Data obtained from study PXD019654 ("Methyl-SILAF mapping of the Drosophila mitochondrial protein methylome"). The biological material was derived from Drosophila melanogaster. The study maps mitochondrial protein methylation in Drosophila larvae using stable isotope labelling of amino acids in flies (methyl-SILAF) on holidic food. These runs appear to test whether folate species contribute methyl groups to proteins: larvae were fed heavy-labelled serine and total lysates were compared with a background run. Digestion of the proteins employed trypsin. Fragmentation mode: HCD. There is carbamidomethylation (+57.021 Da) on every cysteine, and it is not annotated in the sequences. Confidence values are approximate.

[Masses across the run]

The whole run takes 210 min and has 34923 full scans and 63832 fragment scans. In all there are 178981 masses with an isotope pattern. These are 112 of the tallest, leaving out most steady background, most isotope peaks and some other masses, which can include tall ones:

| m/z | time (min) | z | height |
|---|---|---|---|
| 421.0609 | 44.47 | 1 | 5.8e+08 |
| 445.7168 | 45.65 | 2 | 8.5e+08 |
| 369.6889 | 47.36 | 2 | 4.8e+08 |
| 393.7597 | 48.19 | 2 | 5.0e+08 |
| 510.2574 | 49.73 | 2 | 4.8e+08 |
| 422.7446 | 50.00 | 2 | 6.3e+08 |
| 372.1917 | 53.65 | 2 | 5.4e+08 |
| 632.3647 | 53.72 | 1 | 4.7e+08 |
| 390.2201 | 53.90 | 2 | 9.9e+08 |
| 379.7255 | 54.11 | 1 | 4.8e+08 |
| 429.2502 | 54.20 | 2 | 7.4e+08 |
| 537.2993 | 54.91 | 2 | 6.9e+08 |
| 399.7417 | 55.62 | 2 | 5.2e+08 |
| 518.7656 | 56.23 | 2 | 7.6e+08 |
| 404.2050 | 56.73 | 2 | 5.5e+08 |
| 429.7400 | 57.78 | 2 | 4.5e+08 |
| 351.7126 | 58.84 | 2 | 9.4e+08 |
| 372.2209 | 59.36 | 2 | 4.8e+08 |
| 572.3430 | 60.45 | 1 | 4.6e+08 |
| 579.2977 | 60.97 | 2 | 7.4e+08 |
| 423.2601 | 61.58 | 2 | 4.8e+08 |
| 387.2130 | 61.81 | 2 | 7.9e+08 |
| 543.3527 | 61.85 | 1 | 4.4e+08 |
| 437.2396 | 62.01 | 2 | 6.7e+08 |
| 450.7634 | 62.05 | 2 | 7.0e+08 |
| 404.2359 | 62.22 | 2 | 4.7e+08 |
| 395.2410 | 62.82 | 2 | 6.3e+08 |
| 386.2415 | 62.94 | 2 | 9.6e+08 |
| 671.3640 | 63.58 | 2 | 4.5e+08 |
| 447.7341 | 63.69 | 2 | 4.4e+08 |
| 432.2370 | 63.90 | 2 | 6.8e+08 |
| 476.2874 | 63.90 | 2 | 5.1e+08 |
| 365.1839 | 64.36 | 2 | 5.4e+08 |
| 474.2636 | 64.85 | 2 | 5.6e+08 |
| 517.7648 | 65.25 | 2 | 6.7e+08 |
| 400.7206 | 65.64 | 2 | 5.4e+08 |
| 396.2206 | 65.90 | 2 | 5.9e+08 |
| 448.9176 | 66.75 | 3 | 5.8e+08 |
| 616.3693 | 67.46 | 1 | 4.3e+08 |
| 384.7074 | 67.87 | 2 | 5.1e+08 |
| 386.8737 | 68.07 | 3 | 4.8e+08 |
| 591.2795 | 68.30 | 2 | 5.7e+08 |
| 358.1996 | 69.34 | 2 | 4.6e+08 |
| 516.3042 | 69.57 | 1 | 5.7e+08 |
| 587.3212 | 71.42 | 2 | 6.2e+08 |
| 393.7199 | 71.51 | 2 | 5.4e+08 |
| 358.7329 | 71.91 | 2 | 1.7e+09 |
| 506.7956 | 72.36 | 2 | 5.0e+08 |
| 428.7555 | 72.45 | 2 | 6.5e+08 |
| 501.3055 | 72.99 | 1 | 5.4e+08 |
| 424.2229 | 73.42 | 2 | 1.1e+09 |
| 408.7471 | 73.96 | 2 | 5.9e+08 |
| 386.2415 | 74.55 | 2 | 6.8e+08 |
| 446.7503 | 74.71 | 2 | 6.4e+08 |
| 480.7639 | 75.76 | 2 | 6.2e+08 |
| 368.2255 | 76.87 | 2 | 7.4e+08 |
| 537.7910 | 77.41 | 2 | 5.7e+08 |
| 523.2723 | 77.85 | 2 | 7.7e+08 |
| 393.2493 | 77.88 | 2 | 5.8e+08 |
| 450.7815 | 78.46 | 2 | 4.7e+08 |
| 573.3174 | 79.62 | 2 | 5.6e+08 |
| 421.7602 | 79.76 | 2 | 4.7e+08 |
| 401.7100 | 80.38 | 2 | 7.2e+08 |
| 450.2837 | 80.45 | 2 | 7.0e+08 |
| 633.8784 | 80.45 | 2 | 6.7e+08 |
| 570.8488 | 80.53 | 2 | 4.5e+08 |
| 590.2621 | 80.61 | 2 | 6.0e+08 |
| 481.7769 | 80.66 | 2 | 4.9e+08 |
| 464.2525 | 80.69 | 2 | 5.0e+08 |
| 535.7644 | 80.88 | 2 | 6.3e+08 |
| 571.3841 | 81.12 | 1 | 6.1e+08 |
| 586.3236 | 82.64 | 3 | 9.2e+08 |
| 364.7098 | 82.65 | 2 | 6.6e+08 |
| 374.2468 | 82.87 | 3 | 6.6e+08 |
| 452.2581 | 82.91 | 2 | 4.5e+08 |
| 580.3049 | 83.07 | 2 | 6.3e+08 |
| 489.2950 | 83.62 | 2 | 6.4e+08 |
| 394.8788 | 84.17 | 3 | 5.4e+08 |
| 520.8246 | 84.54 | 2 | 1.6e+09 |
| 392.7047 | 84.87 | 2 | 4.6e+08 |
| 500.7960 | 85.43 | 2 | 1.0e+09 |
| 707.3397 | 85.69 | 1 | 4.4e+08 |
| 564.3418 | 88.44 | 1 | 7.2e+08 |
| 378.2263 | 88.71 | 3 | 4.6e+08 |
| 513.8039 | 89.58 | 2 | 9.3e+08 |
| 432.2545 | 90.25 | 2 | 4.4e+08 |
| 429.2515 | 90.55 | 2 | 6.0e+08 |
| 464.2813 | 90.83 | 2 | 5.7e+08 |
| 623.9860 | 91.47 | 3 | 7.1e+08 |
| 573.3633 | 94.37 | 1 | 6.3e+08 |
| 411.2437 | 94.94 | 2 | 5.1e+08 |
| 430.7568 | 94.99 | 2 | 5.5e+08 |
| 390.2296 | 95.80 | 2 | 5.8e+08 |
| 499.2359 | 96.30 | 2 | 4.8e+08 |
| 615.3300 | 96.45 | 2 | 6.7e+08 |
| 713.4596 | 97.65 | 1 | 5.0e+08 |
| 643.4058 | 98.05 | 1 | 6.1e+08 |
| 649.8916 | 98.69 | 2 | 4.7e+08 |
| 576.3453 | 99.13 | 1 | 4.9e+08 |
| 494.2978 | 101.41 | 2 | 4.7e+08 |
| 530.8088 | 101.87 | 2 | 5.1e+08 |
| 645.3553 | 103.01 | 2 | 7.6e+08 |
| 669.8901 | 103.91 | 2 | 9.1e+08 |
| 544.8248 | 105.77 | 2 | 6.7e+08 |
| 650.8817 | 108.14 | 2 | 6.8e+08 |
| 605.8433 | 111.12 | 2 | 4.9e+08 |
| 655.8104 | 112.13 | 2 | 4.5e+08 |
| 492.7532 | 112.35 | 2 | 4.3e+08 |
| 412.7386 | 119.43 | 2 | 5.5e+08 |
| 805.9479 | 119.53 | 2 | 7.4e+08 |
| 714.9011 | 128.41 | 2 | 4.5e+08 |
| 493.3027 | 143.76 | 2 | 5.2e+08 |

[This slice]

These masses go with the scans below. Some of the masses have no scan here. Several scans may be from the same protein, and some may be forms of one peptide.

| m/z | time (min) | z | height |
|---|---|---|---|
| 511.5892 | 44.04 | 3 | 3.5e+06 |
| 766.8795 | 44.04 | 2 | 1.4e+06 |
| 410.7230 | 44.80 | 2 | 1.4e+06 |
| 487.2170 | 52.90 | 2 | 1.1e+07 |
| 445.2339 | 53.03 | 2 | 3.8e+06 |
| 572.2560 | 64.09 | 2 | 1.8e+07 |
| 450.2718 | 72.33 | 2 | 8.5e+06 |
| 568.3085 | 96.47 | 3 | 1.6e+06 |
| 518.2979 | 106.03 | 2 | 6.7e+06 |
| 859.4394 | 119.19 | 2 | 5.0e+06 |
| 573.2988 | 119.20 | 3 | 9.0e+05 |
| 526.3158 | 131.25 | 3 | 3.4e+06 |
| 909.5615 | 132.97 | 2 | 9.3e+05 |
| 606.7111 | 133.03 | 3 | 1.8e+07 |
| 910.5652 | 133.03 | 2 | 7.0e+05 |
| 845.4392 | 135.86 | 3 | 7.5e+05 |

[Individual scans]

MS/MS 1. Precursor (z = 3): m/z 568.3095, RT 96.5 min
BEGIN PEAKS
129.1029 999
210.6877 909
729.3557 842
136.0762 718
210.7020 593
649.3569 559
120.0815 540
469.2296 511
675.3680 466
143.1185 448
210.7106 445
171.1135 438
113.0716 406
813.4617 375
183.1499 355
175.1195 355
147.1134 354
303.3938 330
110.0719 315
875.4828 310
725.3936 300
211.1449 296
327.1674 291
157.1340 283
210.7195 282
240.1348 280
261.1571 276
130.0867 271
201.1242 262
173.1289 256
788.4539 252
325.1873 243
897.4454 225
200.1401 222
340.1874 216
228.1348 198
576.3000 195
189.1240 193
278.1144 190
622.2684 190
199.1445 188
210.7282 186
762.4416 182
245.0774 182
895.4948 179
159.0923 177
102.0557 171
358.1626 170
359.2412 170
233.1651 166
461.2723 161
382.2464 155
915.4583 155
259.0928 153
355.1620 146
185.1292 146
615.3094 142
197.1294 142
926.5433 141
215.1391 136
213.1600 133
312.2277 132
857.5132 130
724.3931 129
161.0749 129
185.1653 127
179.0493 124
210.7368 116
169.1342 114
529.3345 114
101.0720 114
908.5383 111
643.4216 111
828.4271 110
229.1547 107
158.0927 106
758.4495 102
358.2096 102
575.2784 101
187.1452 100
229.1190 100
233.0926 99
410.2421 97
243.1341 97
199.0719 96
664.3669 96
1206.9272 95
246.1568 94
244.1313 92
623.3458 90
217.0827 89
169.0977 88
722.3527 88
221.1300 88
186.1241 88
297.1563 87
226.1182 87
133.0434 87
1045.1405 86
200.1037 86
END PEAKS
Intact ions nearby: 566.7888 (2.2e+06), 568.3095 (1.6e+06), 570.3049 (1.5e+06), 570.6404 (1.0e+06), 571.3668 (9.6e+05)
Top hit: ERESLNVSIVDSINK - 90%
Fragment assignments:
y1-H2O: 129.1029
b6: 729.3557
y6: 675.3680
y1: 147.1134
y8: 875.4828
y2: 261.1571
y1-NH3: 130.0867
y7: 788.4539
b8-H2O: 897.4454
y5: 576.3000
a1: 102.0557
y4: 461.2723
b8: 915.4583
b5: 615.3094
b7: 828.4271
y2-NH3: 244.1313

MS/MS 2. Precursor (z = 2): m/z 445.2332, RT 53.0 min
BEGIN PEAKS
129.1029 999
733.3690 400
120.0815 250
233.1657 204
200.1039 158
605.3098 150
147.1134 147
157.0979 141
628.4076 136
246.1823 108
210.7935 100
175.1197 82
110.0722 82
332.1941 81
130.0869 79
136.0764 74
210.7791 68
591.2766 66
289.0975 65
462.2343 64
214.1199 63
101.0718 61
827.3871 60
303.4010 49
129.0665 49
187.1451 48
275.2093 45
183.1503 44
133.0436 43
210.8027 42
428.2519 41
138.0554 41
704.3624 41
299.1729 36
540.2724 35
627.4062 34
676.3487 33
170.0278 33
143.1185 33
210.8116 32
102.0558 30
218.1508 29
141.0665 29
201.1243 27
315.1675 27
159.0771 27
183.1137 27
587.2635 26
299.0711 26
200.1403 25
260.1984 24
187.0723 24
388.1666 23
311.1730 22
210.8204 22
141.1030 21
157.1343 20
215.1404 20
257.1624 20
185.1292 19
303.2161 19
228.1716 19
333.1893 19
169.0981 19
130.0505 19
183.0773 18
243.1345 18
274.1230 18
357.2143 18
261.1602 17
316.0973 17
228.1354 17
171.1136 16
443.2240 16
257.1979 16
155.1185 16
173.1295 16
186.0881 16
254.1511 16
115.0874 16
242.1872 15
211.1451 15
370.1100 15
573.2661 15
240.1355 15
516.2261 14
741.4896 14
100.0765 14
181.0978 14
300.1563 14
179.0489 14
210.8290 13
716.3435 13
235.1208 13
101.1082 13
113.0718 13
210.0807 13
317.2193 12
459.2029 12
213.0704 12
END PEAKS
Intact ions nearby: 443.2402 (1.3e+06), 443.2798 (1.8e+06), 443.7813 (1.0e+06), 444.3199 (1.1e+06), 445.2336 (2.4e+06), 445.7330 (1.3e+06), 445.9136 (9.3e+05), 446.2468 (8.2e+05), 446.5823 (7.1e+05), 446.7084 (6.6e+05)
Top hit: GVGACLNAK - 98%
Fragment assignments:
a2: 129.1029
y7: 733.3690
y5: 605.3098
y1: 147.1134
b2: 157.0979
y3: 332.1941
y1-NH3: 130.0869
int. GAC: 289.0975
b3: 214.1199
int. GA-CO: 101.0718
int. GA: 129.0665
immonium C(cam): 133.0436
y4-NH3: 428.2519
int. LNA: 299.1729
y6: 676.3487
y2: 218.1508
y2-NH3: 201.1243
y3-NH3: 315.1675
y2-H2O: 200.1403
int. CLN: 388.1666
int. CL: 274.1230
int. LN: 228.1354
int. NA: 186.0881
y7-NH3: 716.3435
immonium K: 101.1082
int. ACLN: 459.2029

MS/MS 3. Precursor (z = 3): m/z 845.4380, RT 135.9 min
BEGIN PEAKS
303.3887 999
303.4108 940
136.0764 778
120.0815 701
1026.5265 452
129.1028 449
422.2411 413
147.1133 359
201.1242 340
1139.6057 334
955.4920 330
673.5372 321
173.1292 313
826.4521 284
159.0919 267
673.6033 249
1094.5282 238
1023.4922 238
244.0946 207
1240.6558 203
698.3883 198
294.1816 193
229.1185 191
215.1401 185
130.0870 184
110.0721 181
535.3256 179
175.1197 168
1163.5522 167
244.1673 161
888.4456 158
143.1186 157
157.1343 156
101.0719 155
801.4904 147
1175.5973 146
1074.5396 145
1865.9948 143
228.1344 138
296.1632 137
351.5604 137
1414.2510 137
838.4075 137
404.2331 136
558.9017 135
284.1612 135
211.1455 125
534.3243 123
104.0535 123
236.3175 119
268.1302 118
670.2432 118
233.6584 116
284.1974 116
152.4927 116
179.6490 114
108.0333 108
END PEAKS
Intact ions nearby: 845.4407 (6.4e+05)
Top hit: SLSHLDGQNAASLTLAEQYIGAFK - 99%
Fragment assignments:
immonium Y: 136.0764
immonium F: 120.0815
y9: 1026.5265
y1-H2O: 129.1028
y4: 422.2411
y1: 147.1133
b2: 201.1242
y10: 1139.6057
y8: 955.4920
a2: 173.1292
y7: 826.4521
b11: 1094.5282
b10: 1023.4922
y11: 1240.6558
y6: 698.3883
y2: 294.1816
int. LD: 229.1185
int. LT: 215.1401
y1-NH3: 130.0870
immonium H: 110.0721
y5: 535.3256
b12-H2O: 1163.5522
immonium Q: 101.0719
b8: 838.4075
y4-H2O: 404.2331

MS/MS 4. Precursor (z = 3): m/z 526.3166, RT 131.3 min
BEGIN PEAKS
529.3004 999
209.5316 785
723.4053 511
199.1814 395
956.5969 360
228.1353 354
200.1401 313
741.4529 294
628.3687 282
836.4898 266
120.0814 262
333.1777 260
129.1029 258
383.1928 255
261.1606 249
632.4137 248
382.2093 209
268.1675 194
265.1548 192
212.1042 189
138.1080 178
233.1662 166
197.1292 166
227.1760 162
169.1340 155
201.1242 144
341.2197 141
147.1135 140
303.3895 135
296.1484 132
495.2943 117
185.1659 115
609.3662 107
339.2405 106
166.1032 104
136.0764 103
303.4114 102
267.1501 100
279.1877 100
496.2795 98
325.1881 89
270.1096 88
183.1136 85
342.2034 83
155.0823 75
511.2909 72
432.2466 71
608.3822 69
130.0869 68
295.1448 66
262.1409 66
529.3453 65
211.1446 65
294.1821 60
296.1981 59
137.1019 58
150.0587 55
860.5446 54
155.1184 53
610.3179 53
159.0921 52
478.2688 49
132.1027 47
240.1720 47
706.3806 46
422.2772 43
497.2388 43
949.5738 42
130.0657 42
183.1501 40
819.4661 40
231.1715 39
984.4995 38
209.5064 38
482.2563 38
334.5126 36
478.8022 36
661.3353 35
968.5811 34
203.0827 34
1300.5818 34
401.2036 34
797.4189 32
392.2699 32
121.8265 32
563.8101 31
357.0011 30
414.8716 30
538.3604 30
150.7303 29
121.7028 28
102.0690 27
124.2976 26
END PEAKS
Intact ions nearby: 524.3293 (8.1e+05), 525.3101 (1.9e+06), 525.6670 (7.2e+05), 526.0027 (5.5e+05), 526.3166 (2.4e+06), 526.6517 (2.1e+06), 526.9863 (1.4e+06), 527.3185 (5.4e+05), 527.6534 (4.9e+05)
Top hit: ILDPGLNILVPVADK - 99%
Fragment assignments:
y5: 529.3004
b7: 723.4053
a2: 199.1814
y7: 741.4529
y6: 628.3687
b8: 836.4898
y3: 333.1777
y1-H2O: 129.1029
int. LDPG: 383.1928
int. PGLN: 382.2093
int. PGL: 268.1675
y5²⁺: 265.1548
b2: 227.1760
int. LNI: 341.2197
y1: 147.1135
int. PGLNI: 495.2943
b6: 609.3662
b5: 496.2795
int. DPG: 270.1096
b3: 342.2034
y5-H2O: 511.2909
y4: 432.2466
int. PGLNIL: 608.3822
y1-NH3: 130.0869
y2: 262.1409
int. VPV: 296.1981
b5-H2O: 478.2688
b7-NH3: 706.3806
b9: 949.5738
b8-NH3: 819.4661
y9: 968.5811

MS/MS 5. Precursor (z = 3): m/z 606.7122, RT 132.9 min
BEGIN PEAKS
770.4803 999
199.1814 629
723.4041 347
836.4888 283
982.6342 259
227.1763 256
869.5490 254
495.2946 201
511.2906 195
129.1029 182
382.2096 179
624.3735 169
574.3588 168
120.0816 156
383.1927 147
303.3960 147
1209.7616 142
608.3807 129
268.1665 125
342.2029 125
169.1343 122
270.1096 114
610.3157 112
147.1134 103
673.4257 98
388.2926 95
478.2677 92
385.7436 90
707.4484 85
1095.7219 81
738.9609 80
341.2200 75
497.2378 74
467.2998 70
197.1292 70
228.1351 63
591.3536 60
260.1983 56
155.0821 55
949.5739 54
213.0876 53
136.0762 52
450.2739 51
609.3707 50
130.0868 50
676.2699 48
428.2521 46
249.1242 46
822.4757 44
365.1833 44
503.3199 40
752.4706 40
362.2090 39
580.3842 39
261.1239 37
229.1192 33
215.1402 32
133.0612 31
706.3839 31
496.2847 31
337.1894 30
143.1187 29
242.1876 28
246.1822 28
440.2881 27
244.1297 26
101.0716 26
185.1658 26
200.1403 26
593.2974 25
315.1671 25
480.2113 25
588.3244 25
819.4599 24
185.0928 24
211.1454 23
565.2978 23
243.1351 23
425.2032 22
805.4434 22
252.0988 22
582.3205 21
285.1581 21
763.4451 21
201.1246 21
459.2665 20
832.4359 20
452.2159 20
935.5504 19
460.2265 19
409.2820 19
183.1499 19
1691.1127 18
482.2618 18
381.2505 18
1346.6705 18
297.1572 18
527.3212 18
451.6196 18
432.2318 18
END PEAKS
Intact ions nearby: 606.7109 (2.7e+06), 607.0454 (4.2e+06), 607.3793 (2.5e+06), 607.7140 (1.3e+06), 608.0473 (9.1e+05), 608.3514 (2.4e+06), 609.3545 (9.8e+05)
Relative to scan 4, the neutral mass is about 241.19 Da heavier. Shared peaks include that scan's b2, b3, b5, b6, b7, b8, b9 and y1. Shifted by that mass, divided by the ion's charge: that scan's y2 to 503.3199 (y4 here), y3 to 574.3588 (y5 here), y4 to 673.4257 (y6 here), y5 to 770.4803 (y7 here), y5²⁺ to 385.7436 (y7²⁺ here).
Top hit: ILDPGLNILVPVADKIK - 99%
Fragment assignments:
y7: 770.4803
a2: 199.1814
b7: 723.4041
b8: 836.4888
y9: 982.6342
b2: 227.1763
y8: 869.5490
int. PGLNI: 495.2946
int. PVADK: 511.2906
y1-H2O: 129.1029
int. PGLN: 382.2096
int. PVADKI: 624.3735
y5: 574.3588
int. LDPG: 383.1927
y11: 1209.7616
int. PGLNIL: 608.3807
int. PGL: 268.1665
b3: 342.2029
int. VP-CO: 169.1343
int. DPG: 270.1096
y1: 147.1134
y6: 673.4257
y3: 388.2926
b5-H2O: 478.2677
y7²⁺: 385.7436
y10: 1095.7219
y14²⁺: 738.9609
int. LNI: 341.2200
int. VP: 197.1292
int. LN: 228.1351
b6-H2O: 591.3536
y2: 260.1983
int. PG: 155.0821
b9: 949.5739
int. DP: 213.0876
b6: 609.3707
y1-NH3: 130.0868
int. ADKI: 428.2521
y4: 503.3199
y7-H2O: 752.4706
int. LD: 229.1192
b7-NH3: 706.3839
b5: 496.2847
y2-H2O: 242.1876
int. NILV: 440.2881
int. DK: 244.1297
int. LN-CO: 200.1403
int. ADK: 315.1671
b8-NH3: 819.4599
int. DP-CO: 185.0928
int. GLN: 285.1581
int. LD-CO: 201.1246
int. LVPV: 409.2820

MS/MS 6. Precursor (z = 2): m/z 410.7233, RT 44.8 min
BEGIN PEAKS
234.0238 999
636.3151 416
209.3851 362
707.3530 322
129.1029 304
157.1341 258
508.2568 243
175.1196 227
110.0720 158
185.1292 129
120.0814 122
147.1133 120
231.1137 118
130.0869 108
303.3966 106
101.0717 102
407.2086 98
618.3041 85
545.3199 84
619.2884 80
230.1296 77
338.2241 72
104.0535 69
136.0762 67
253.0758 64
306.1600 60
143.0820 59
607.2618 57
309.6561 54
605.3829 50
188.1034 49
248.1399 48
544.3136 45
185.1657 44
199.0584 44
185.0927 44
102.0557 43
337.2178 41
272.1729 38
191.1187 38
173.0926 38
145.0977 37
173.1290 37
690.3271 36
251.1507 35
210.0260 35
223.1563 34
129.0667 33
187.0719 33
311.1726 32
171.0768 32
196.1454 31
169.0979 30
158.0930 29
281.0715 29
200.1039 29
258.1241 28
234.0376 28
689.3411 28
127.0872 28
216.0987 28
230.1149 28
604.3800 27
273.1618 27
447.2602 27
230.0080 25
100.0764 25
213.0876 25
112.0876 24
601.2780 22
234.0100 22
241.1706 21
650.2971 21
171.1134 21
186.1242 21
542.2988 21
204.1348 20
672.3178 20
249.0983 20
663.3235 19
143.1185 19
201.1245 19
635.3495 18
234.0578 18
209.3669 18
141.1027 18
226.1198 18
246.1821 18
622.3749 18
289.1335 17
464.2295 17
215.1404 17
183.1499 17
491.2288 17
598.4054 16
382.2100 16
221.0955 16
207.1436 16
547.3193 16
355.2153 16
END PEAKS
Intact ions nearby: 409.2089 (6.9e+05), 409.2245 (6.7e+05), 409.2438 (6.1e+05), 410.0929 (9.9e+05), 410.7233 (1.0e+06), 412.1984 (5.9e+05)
Top hit: LAQTTMR - 99%
Fragment assignments:
y5: 636.3151
y6: 707.3530
a2: 157.1341
y4: 508.2568
y1: 175.1196
b2: 185.1292
immonium Q: 101.0717
y3: 407.2086
y5-H2O: 618.3041
y5-NH3: 619.2884
immonium M: 104.0535
y2: 306.1600
y5-H2O²⁺: 309.6561
y6-NH3: 690.3271
y1-NH3: 158.0930
y6-H2O: 689.3411
immonium R-NH3: 112.0876
y2-NH3: 289.1335
y4-NH3: 491.2288

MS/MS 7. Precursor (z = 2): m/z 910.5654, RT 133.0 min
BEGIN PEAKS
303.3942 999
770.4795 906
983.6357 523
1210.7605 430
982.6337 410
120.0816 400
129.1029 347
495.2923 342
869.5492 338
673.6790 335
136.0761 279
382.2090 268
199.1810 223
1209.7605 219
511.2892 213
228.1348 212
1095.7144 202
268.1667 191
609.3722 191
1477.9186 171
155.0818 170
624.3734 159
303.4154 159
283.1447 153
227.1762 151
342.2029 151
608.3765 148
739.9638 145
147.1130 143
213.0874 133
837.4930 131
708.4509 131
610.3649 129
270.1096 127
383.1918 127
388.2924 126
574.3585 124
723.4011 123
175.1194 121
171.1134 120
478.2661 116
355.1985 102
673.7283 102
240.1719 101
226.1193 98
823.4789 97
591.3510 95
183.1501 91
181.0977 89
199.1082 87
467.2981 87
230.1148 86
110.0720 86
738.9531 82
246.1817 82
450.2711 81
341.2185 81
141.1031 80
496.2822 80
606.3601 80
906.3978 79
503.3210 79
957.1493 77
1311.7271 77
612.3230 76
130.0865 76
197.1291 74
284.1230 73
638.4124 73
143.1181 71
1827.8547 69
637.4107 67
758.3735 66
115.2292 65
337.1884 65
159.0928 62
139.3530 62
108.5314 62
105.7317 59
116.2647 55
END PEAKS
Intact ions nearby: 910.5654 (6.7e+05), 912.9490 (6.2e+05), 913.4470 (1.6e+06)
Top hit: ILDPGLNILVPVADKIK selected as M+2 - 99%
Fragment assignments:
y7: 770.4795
y9 iso1: 983.6357
y11 iso1: 1210.7605
y9: 982.6337
y1-H2O: 129.1029
int. PGLNI: 495.2923
y8: 869.5492
int. PGLN: 382.2090
a2: 199.1810
y11: 1209.7605
int. PVADK: 511.2892
y10: 1095.7144
int. PGL: 268.1667
int. PVADKI: 624.3734
b2: 227.1762
b3: 342.2029
int. PGLNIL: 608.3765
y1: 147.1130
int. DPG: 270.1096
int. LDPG: 383.1918
y3: 388.2924
y5: 574.3585
b7: 723.4011
b5-H2O: 478.2661
b6-H2O: 591.3510
int. LNI: 341.2185
b5: 496.2822
y4: 503.3210
y1-NH3: 130.0865

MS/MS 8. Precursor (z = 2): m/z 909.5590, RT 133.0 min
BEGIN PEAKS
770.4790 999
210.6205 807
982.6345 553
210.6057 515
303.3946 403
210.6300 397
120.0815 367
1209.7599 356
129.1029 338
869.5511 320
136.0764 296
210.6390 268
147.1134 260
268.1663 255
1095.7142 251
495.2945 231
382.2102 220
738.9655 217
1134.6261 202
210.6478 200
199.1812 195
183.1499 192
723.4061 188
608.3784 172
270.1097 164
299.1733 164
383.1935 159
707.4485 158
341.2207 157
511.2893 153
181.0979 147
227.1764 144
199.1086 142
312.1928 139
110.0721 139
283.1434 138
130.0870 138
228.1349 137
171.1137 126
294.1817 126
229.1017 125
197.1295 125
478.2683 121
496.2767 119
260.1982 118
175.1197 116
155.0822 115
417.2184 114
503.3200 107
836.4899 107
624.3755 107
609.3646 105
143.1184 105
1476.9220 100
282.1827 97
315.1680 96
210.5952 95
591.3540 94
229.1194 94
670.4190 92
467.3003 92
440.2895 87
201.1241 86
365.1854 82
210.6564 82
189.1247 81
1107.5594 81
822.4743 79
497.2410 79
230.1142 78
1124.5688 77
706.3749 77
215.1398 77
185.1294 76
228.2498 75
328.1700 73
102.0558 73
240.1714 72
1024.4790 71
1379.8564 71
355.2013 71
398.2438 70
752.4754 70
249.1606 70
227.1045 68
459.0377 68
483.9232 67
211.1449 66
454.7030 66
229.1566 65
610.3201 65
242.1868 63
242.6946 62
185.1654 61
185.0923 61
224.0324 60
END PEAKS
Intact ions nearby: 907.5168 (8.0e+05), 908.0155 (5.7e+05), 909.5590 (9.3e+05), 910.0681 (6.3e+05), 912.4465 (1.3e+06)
Same neutral mass as scan 5, in a different charge state and at about the same time. Shared peaks include that scan's y2, y4, y7, y8, y9, y10, y11 and y14²⁺.
Top hit: ILDPGLNILVPVADKIK - 99%
Fragment assignments:
y7: 770.4790
y9: 982.6345
y11: 1209.7599
y1-H2O: 129.1029
y8: 869.5511
y1: 147.1134
int. PGL: 268.1663
y10: 1095.7142
int. PGLNI: 495.2945
int. PGLN: 382.2102
y14²⁺: 738.9655
a2: 199.1812
b7: 723.4061
int. PGLNIL: 608.3784
int. DPG: 270.1097
int. LDPG: 383.1935
int. LNI: 341.2207
int. PVADK: 511.2893
b2: 227.1764
y1-NH3: 130.0870
b5-H2O: 478.2683
b5: 496.2767
y2: 260.1982
y4: 503.3200
b8: 836.4899
int. PVADKI: 624.3755
b6: 609.3646
y14: 1476.9220
int. ADK: 315.1680
b6-H2O: 591.3540
int. NILV: 440.2895
b7-NH3: 706.3749
y13: 1379.8564
int. GLNI: 398.2438
y7-H2O: 752.4754
y2-H2O: 242.1868

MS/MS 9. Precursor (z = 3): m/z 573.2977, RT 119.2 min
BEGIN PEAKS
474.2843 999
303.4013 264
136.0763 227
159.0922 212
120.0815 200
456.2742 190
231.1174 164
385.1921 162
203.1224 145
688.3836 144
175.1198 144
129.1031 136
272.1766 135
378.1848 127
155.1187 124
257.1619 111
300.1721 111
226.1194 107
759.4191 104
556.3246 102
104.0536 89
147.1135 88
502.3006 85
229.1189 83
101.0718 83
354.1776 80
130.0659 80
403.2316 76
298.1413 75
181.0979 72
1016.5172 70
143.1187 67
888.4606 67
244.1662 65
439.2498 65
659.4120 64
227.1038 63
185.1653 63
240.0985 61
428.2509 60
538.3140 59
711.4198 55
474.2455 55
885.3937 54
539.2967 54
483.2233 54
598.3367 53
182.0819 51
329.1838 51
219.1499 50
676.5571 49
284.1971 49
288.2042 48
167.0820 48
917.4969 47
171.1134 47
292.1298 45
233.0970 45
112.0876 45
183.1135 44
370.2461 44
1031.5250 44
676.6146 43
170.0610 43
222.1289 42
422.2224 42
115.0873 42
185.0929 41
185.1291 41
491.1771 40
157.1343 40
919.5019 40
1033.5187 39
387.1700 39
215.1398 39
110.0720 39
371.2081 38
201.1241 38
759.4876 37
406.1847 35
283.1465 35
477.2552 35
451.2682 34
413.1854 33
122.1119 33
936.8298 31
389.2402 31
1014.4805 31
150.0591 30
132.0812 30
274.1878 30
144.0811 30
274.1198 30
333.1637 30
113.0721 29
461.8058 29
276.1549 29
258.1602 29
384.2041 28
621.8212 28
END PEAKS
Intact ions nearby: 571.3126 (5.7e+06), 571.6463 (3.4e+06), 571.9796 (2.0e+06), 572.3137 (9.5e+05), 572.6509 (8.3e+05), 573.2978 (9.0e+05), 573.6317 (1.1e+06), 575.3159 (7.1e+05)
Top hit: VMFVPQQEAWVVER - 98%
Fragment assignments:
immonium W: 159.0922
immonium F: 120.0815
b2: 231.1174
a2: 203.1224
y5: 688.3836
y1: 175.1198
b3: 378.1848
y6: 759.4191
immonium M: 104.0536
y4: 502.3006
immonium Q: 101.0718
int. PQQ: 354.1776
y3: 403.2316
y8: 1016.5172
y7: 888.4606
int. PQQE: 483.2233
immonium R-NH3: 112.0876
int. EAW: 387.1700
y6-H2O²⁺: 371.2081
b4: 477.2552

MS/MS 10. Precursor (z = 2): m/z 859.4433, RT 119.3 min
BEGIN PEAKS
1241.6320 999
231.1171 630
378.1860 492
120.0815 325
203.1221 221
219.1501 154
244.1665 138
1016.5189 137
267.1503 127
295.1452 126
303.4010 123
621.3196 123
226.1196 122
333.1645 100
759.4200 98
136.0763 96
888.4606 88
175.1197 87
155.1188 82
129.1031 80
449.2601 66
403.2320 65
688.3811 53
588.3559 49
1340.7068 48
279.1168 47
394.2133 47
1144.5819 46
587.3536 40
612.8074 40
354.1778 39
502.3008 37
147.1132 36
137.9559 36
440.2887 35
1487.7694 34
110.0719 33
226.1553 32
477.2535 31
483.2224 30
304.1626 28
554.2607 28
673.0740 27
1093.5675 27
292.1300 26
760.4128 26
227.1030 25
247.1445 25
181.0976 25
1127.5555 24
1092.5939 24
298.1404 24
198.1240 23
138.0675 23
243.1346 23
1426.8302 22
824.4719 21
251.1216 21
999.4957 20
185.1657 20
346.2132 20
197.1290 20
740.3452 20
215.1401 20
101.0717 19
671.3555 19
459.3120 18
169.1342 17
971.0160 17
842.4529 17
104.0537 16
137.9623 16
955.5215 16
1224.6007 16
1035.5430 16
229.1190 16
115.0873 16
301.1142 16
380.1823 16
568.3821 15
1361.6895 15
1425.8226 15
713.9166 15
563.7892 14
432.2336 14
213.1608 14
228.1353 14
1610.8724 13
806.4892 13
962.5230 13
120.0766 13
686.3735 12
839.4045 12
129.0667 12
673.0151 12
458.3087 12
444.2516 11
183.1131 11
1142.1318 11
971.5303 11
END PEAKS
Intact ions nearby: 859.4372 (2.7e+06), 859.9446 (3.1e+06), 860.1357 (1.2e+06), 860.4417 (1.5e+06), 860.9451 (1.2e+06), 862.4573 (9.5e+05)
Same neutral mass as scan 9, in a different charge state and at about the same time. Shared peaks include scan 9's b4, y1, y3, y4, y5, y6, y7 and y8.
Top hit: VMFVPQQEAWVVER - 99%
Fragment assignments:
y10: 1241.6320
b2: 231.1171
b3: 378.1860
immonium F: 120.0815
a2: 203.1221
int. FV-CO: 219.1501
y8: 1016.5189
y10²⁺: 621.3196
int. PQ: 226.1196
y6: 759.4200
y7: 888.4606
y1: 175.1197
a4: 449.2601
y3: 403.2320
y5: 688.3811
y11: 1340.7068
int. MF: 279.1168
y9: 1144.5819
y10-NH3²⁺: 612.8074
int. PQQ: 354.1778
y4: 502.3008
y12: 1487.7694
b4: 477.2535
int. PQQE: 483.2224
y2: 304.1626
int. PQQEA: 554.2607
int. FV: 247.1445
y9-NH3: 1127.5555
int. PQ-CO: 198.1240
int. MF-CO: 251.1216
y8-NH3: 999.4957
int. VP: 197.1290
immonium Q: 101.0717
y5-NH3: 671.3555
int. VP-CO: 169.1342
immonium M: 104.0537
y10-NH3: 1224.6007
int. VE: 229.1190
y9-H2O²⁺: 563.7892

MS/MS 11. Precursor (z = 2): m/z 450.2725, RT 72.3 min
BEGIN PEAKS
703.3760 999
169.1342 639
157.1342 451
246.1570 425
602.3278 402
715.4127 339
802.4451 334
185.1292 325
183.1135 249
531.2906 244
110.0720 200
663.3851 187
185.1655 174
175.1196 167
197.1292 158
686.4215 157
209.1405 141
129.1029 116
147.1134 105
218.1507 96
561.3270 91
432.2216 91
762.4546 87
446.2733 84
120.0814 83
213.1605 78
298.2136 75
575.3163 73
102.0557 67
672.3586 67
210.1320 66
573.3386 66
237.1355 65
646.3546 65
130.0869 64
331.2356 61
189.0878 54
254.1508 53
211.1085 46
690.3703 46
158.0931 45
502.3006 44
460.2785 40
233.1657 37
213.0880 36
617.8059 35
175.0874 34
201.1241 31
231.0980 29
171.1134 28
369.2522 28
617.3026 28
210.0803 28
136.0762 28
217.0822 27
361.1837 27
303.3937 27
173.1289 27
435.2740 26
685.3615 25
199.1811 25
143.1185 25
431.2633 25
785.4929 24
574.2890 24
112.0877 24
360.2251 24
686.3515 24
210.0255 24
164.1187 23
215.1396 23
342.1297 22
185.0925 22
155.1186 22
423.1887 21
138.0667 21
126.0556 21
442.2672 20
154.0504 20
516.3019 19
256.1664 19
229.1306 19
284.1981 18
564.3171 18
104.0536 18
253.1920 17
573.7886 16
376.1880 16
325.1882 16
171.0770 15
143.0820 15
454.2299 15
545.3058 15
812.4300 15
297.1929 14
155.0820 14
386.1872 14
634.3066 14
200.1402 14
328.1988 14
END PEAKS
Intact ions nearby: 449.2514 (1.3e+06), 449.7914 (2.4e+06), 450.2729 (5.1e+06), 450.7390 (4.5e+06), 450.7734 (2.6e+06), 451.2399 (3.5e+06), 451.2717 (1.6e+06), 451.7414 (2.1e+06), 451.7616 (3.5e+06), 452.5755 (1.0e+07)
Top hit: AIIAVADAR - 99%
Fragment assignments:
a2: 157.1342
y2: 246.1570
y6: 602.3278
y7: 715.4127
b2: 185.1292
y5: 531.2906
y1: 175.1196
y4: 432.2216
b3: 298.2136
y1-NH3: 158.0931
b4: 369.2522
y3: 361.1837
immonium R-NH3: 112.0877
y2-NH3: 229.1306
int. IAV: 284.1981

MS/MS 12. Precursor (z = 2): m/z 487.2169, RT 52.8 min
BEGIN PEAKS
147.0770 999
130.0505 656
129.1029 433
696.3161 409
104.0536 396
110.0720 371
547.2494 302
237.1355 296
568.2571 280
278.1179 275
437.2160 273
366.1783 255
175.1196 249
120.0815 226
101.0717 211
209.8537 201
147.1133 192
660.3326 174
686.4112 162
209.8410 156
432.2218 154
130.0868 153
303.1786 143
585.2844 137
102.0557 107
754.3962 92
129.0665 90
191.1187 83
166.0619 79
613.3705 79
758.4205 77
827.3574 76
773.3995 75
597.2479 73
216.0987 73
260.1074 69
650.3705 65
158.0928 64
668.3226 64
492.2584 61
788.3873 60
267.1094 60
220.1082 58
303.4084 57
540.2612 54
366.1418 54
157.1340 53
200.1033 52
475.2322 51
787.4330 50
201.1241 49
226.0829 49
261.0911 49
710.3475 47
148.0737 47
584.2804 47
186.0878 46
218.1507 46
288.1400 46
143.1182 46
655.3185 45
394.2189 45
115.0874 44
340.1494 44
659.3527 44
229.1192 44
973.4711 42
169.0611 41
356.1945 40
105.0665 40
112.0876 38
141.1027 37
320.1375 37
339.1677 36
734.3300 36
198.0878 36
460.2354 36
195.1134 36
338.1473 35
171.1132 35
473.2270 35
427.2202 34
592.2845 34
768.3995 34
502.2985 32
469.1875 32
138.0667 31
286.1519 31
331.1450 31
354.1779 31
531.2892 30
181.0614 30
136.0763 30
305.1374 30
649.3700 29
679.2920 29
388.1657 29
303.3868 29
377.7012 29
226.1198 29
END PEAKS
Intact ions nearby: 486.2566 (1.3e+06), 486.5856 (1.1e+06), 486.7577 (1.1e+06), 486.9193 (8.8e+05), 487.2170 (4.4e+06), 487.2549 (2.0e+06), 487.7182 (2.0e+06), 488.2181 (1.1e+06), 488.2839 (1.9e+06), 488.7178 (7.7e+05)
Top hit: VHEAMQMQ - 99%
Fragment assignments:
y1: 147.0770
y1-NH3: 130.0505
b6: 696.3161
immonium M: 104.0536
immonium H: 110.0720
b2: 237.1355
b5: 568.2571
y2: 278.1179
b4: 437.2160
b3: 366.1783
immonium Q: 101.0717
immonium E: 102.0557
y1-H2O: 129.0665
b7: 827.3574
y2-H2O: 260.1074
a6: 668.3226
int. HE: 267.1094
a5: 540.2612
y2-NH3: 261.0911
b6-NH3²⁺: 340.1494
int. HEA-H2O: 320.1375
int. HEA: 338.1473
int. HEAM: 469.1875
int. AMQ: 331.1450
b6-NH3: 679.2920
y3-H2O: 388.1657

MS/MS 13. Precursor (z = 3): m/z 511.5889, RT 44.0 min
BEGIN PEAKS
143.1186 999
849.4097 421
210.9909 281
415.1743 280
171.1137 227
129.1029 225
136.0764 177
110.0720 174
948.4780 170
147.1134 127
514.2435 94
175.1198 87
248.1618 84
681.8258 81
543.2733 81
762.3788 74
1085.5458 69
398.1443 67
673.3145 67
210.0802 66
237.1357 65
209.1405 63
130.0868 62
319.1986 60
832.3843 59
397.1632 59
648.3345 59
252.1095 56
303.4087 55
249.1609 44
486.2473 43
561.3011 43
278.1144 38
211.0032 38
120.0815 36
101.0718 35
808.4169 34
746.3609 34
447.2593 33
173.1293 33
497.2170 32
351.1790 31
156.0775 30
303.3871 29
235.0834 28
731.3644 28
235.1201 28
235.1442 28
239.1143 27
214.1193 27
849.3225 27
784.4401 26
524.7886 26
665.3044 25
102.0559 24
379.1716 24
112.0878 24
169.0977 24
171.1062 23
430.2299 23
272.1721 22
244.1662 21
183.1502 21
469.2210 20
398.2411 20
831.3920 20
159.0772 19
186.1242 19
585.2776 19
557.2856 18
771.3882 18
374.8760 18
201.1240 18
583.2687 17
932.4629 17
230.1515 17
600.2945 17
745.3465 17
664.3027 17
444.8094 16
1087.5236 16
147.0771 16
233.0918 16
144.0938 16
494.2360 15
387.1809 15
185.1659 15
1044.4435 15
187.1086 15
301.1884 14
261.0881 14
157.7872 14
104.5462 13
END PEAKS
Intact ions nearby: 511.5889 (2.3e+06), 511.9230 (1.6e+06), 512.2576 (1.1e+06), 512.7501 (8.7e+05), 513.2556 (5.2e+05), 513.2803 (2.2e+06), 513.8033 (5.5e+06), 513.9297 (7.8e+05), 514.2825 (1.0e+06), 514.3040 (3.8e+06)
Top hit: AVYNHVSNSNQATK - 99%
Fragment assignments:
a2: 143.1186
y8: 849.4097
int. YNH: 415.1743
b2: 171.1137
y1-H2O: 129.1029
immonium Y: 136.0764
immonium H: 110.0720
y9: 948.4780
y1: 147.1134
int. VYNH: 514.2435
y2: 248.1618
y12²⁺: 681.8258
y10²⁺: 543.2733
y7: 762.3788
y10: 1085.5458
y12-NH3²⁺: 673.3145
int. HV: 237.1357
int. HV-CO: 209.1405
y1-NH3: 130.0868
y3: 319.1986
y8-NH3: 832.3843
y6: 648.3345
int. NH: 252.1095
y5: 561.3011
int. YN: 278.1144
immonium Q: 101.0718
y4: 447.2593
int. NHV: 351.1790
y13²⁺: 731.3644
int. VS-H2O: 169.0977
y4-NH3: 430.2299
y8-H2O: 831.3920
b5: 585.2776
a5: 557.2856
b7: 771.3882
y2-H2O: 230.1515
y11²⁺: 600.2945
y7-NH3: 745.3465
int. VS: 187.1086
y3-H2O: 301.1884

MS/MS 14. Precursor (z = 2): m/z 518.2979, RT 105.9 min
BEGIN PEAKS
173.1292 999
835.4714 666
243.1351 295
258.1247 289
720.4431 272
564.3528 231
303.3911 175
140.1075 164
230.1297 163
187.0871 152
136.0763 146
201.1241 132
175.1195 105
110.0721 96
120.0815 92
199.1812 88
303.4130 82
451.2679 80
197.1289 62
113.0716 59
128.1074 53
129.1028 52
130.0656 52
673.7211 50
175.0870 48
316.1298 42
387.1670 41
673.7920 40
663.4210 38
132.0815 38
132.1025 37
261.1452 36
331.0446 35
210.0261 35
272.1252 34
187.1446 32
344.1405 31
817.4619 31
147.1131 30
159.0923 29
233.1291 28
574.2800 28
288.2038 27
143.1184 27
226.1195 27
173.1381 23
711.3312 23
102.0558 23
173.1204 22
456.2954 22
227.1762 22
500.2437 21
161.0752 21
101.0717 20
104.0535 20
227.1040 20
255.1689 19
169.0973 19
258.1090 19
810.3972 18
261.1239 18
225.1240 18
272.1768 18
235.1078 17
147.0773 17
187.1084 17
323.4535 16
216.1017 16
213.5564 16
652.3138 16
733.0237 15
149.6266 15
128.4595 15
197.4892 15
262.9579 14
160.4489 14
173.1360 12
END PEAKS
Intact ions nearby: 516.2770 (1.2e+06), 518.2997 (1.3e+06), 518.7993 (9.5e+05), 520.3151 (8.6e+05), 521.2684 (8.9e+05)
Top hit: SIDGVLYLR - 99%
Fragment assignments:
a2: 173.1292
y7: 835.4714
y6: 720.4431
y4: 564.3528
immonium Y: 136.0763
b2: 201.1241
y1: 175.1195
y3: 451.2679
y5: 663.4210
int. DGV: 272.1252
y7-H2O: 817.4619
y2: 288.2038

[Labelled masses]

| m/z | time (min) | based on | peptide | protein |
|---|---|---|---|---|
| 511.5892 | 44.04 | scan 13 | AVYNHVSNSNQATK | Stoml2 |
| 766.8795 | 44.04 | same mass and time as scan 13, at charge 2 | AVYNHVSNSNQATK | Stoml2 |
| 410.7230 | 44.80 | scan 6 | LAQTTMR | Stoml2 |
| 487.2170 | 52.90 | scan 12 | VHEAMQMQ | Stoml2 |
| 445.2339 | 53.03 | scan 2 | GVGACLNAK | Stoml2 |
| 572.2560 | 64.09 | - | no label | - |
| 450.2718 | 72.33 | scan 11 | AIIAVADAR | Stoml2 |
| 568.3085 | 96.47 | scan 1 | ERESLNVSIVDSINK | Stoml2 |
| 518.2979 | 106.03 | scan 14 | SIDGVLYLR | Stoml2 |
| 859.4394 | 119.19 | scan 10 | VMFVPQQEAWVVER | Stoml2 |
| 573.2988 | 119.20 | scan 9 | VMFVPQQEAWVVER | Stoml2 |
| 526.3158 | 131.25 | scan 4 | ILDPGLNILVPVADK | Stoml2 |
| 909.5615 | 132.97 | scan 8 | ILDPGLNILVPVADKIK | Stoml2 |
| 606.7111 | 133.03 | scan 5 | ILDPGLNILVPVADKIK | Stoml2 |
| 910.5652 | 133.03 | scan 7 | ILDPGLNILVPVADKIK selected as M+2 | Stoml2 |
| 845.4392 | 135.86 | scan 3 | SLSHLDGQNAASLTLAEQYIGAFK | Stoml2 |

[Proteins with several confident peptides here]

- Scans 1, 2, 3, 4, 5, 6, 7, 8, 9, 10, 11, 12, 13 and 14: 11 peptides of SD03319p (Stoml2, Q8T3K9). These scans cover residues 46-59, 66-82, 108-116, 137-143, 157-171, 194-201, 254-262, 272-295, 322-335 and 342-350 of its 369 residues.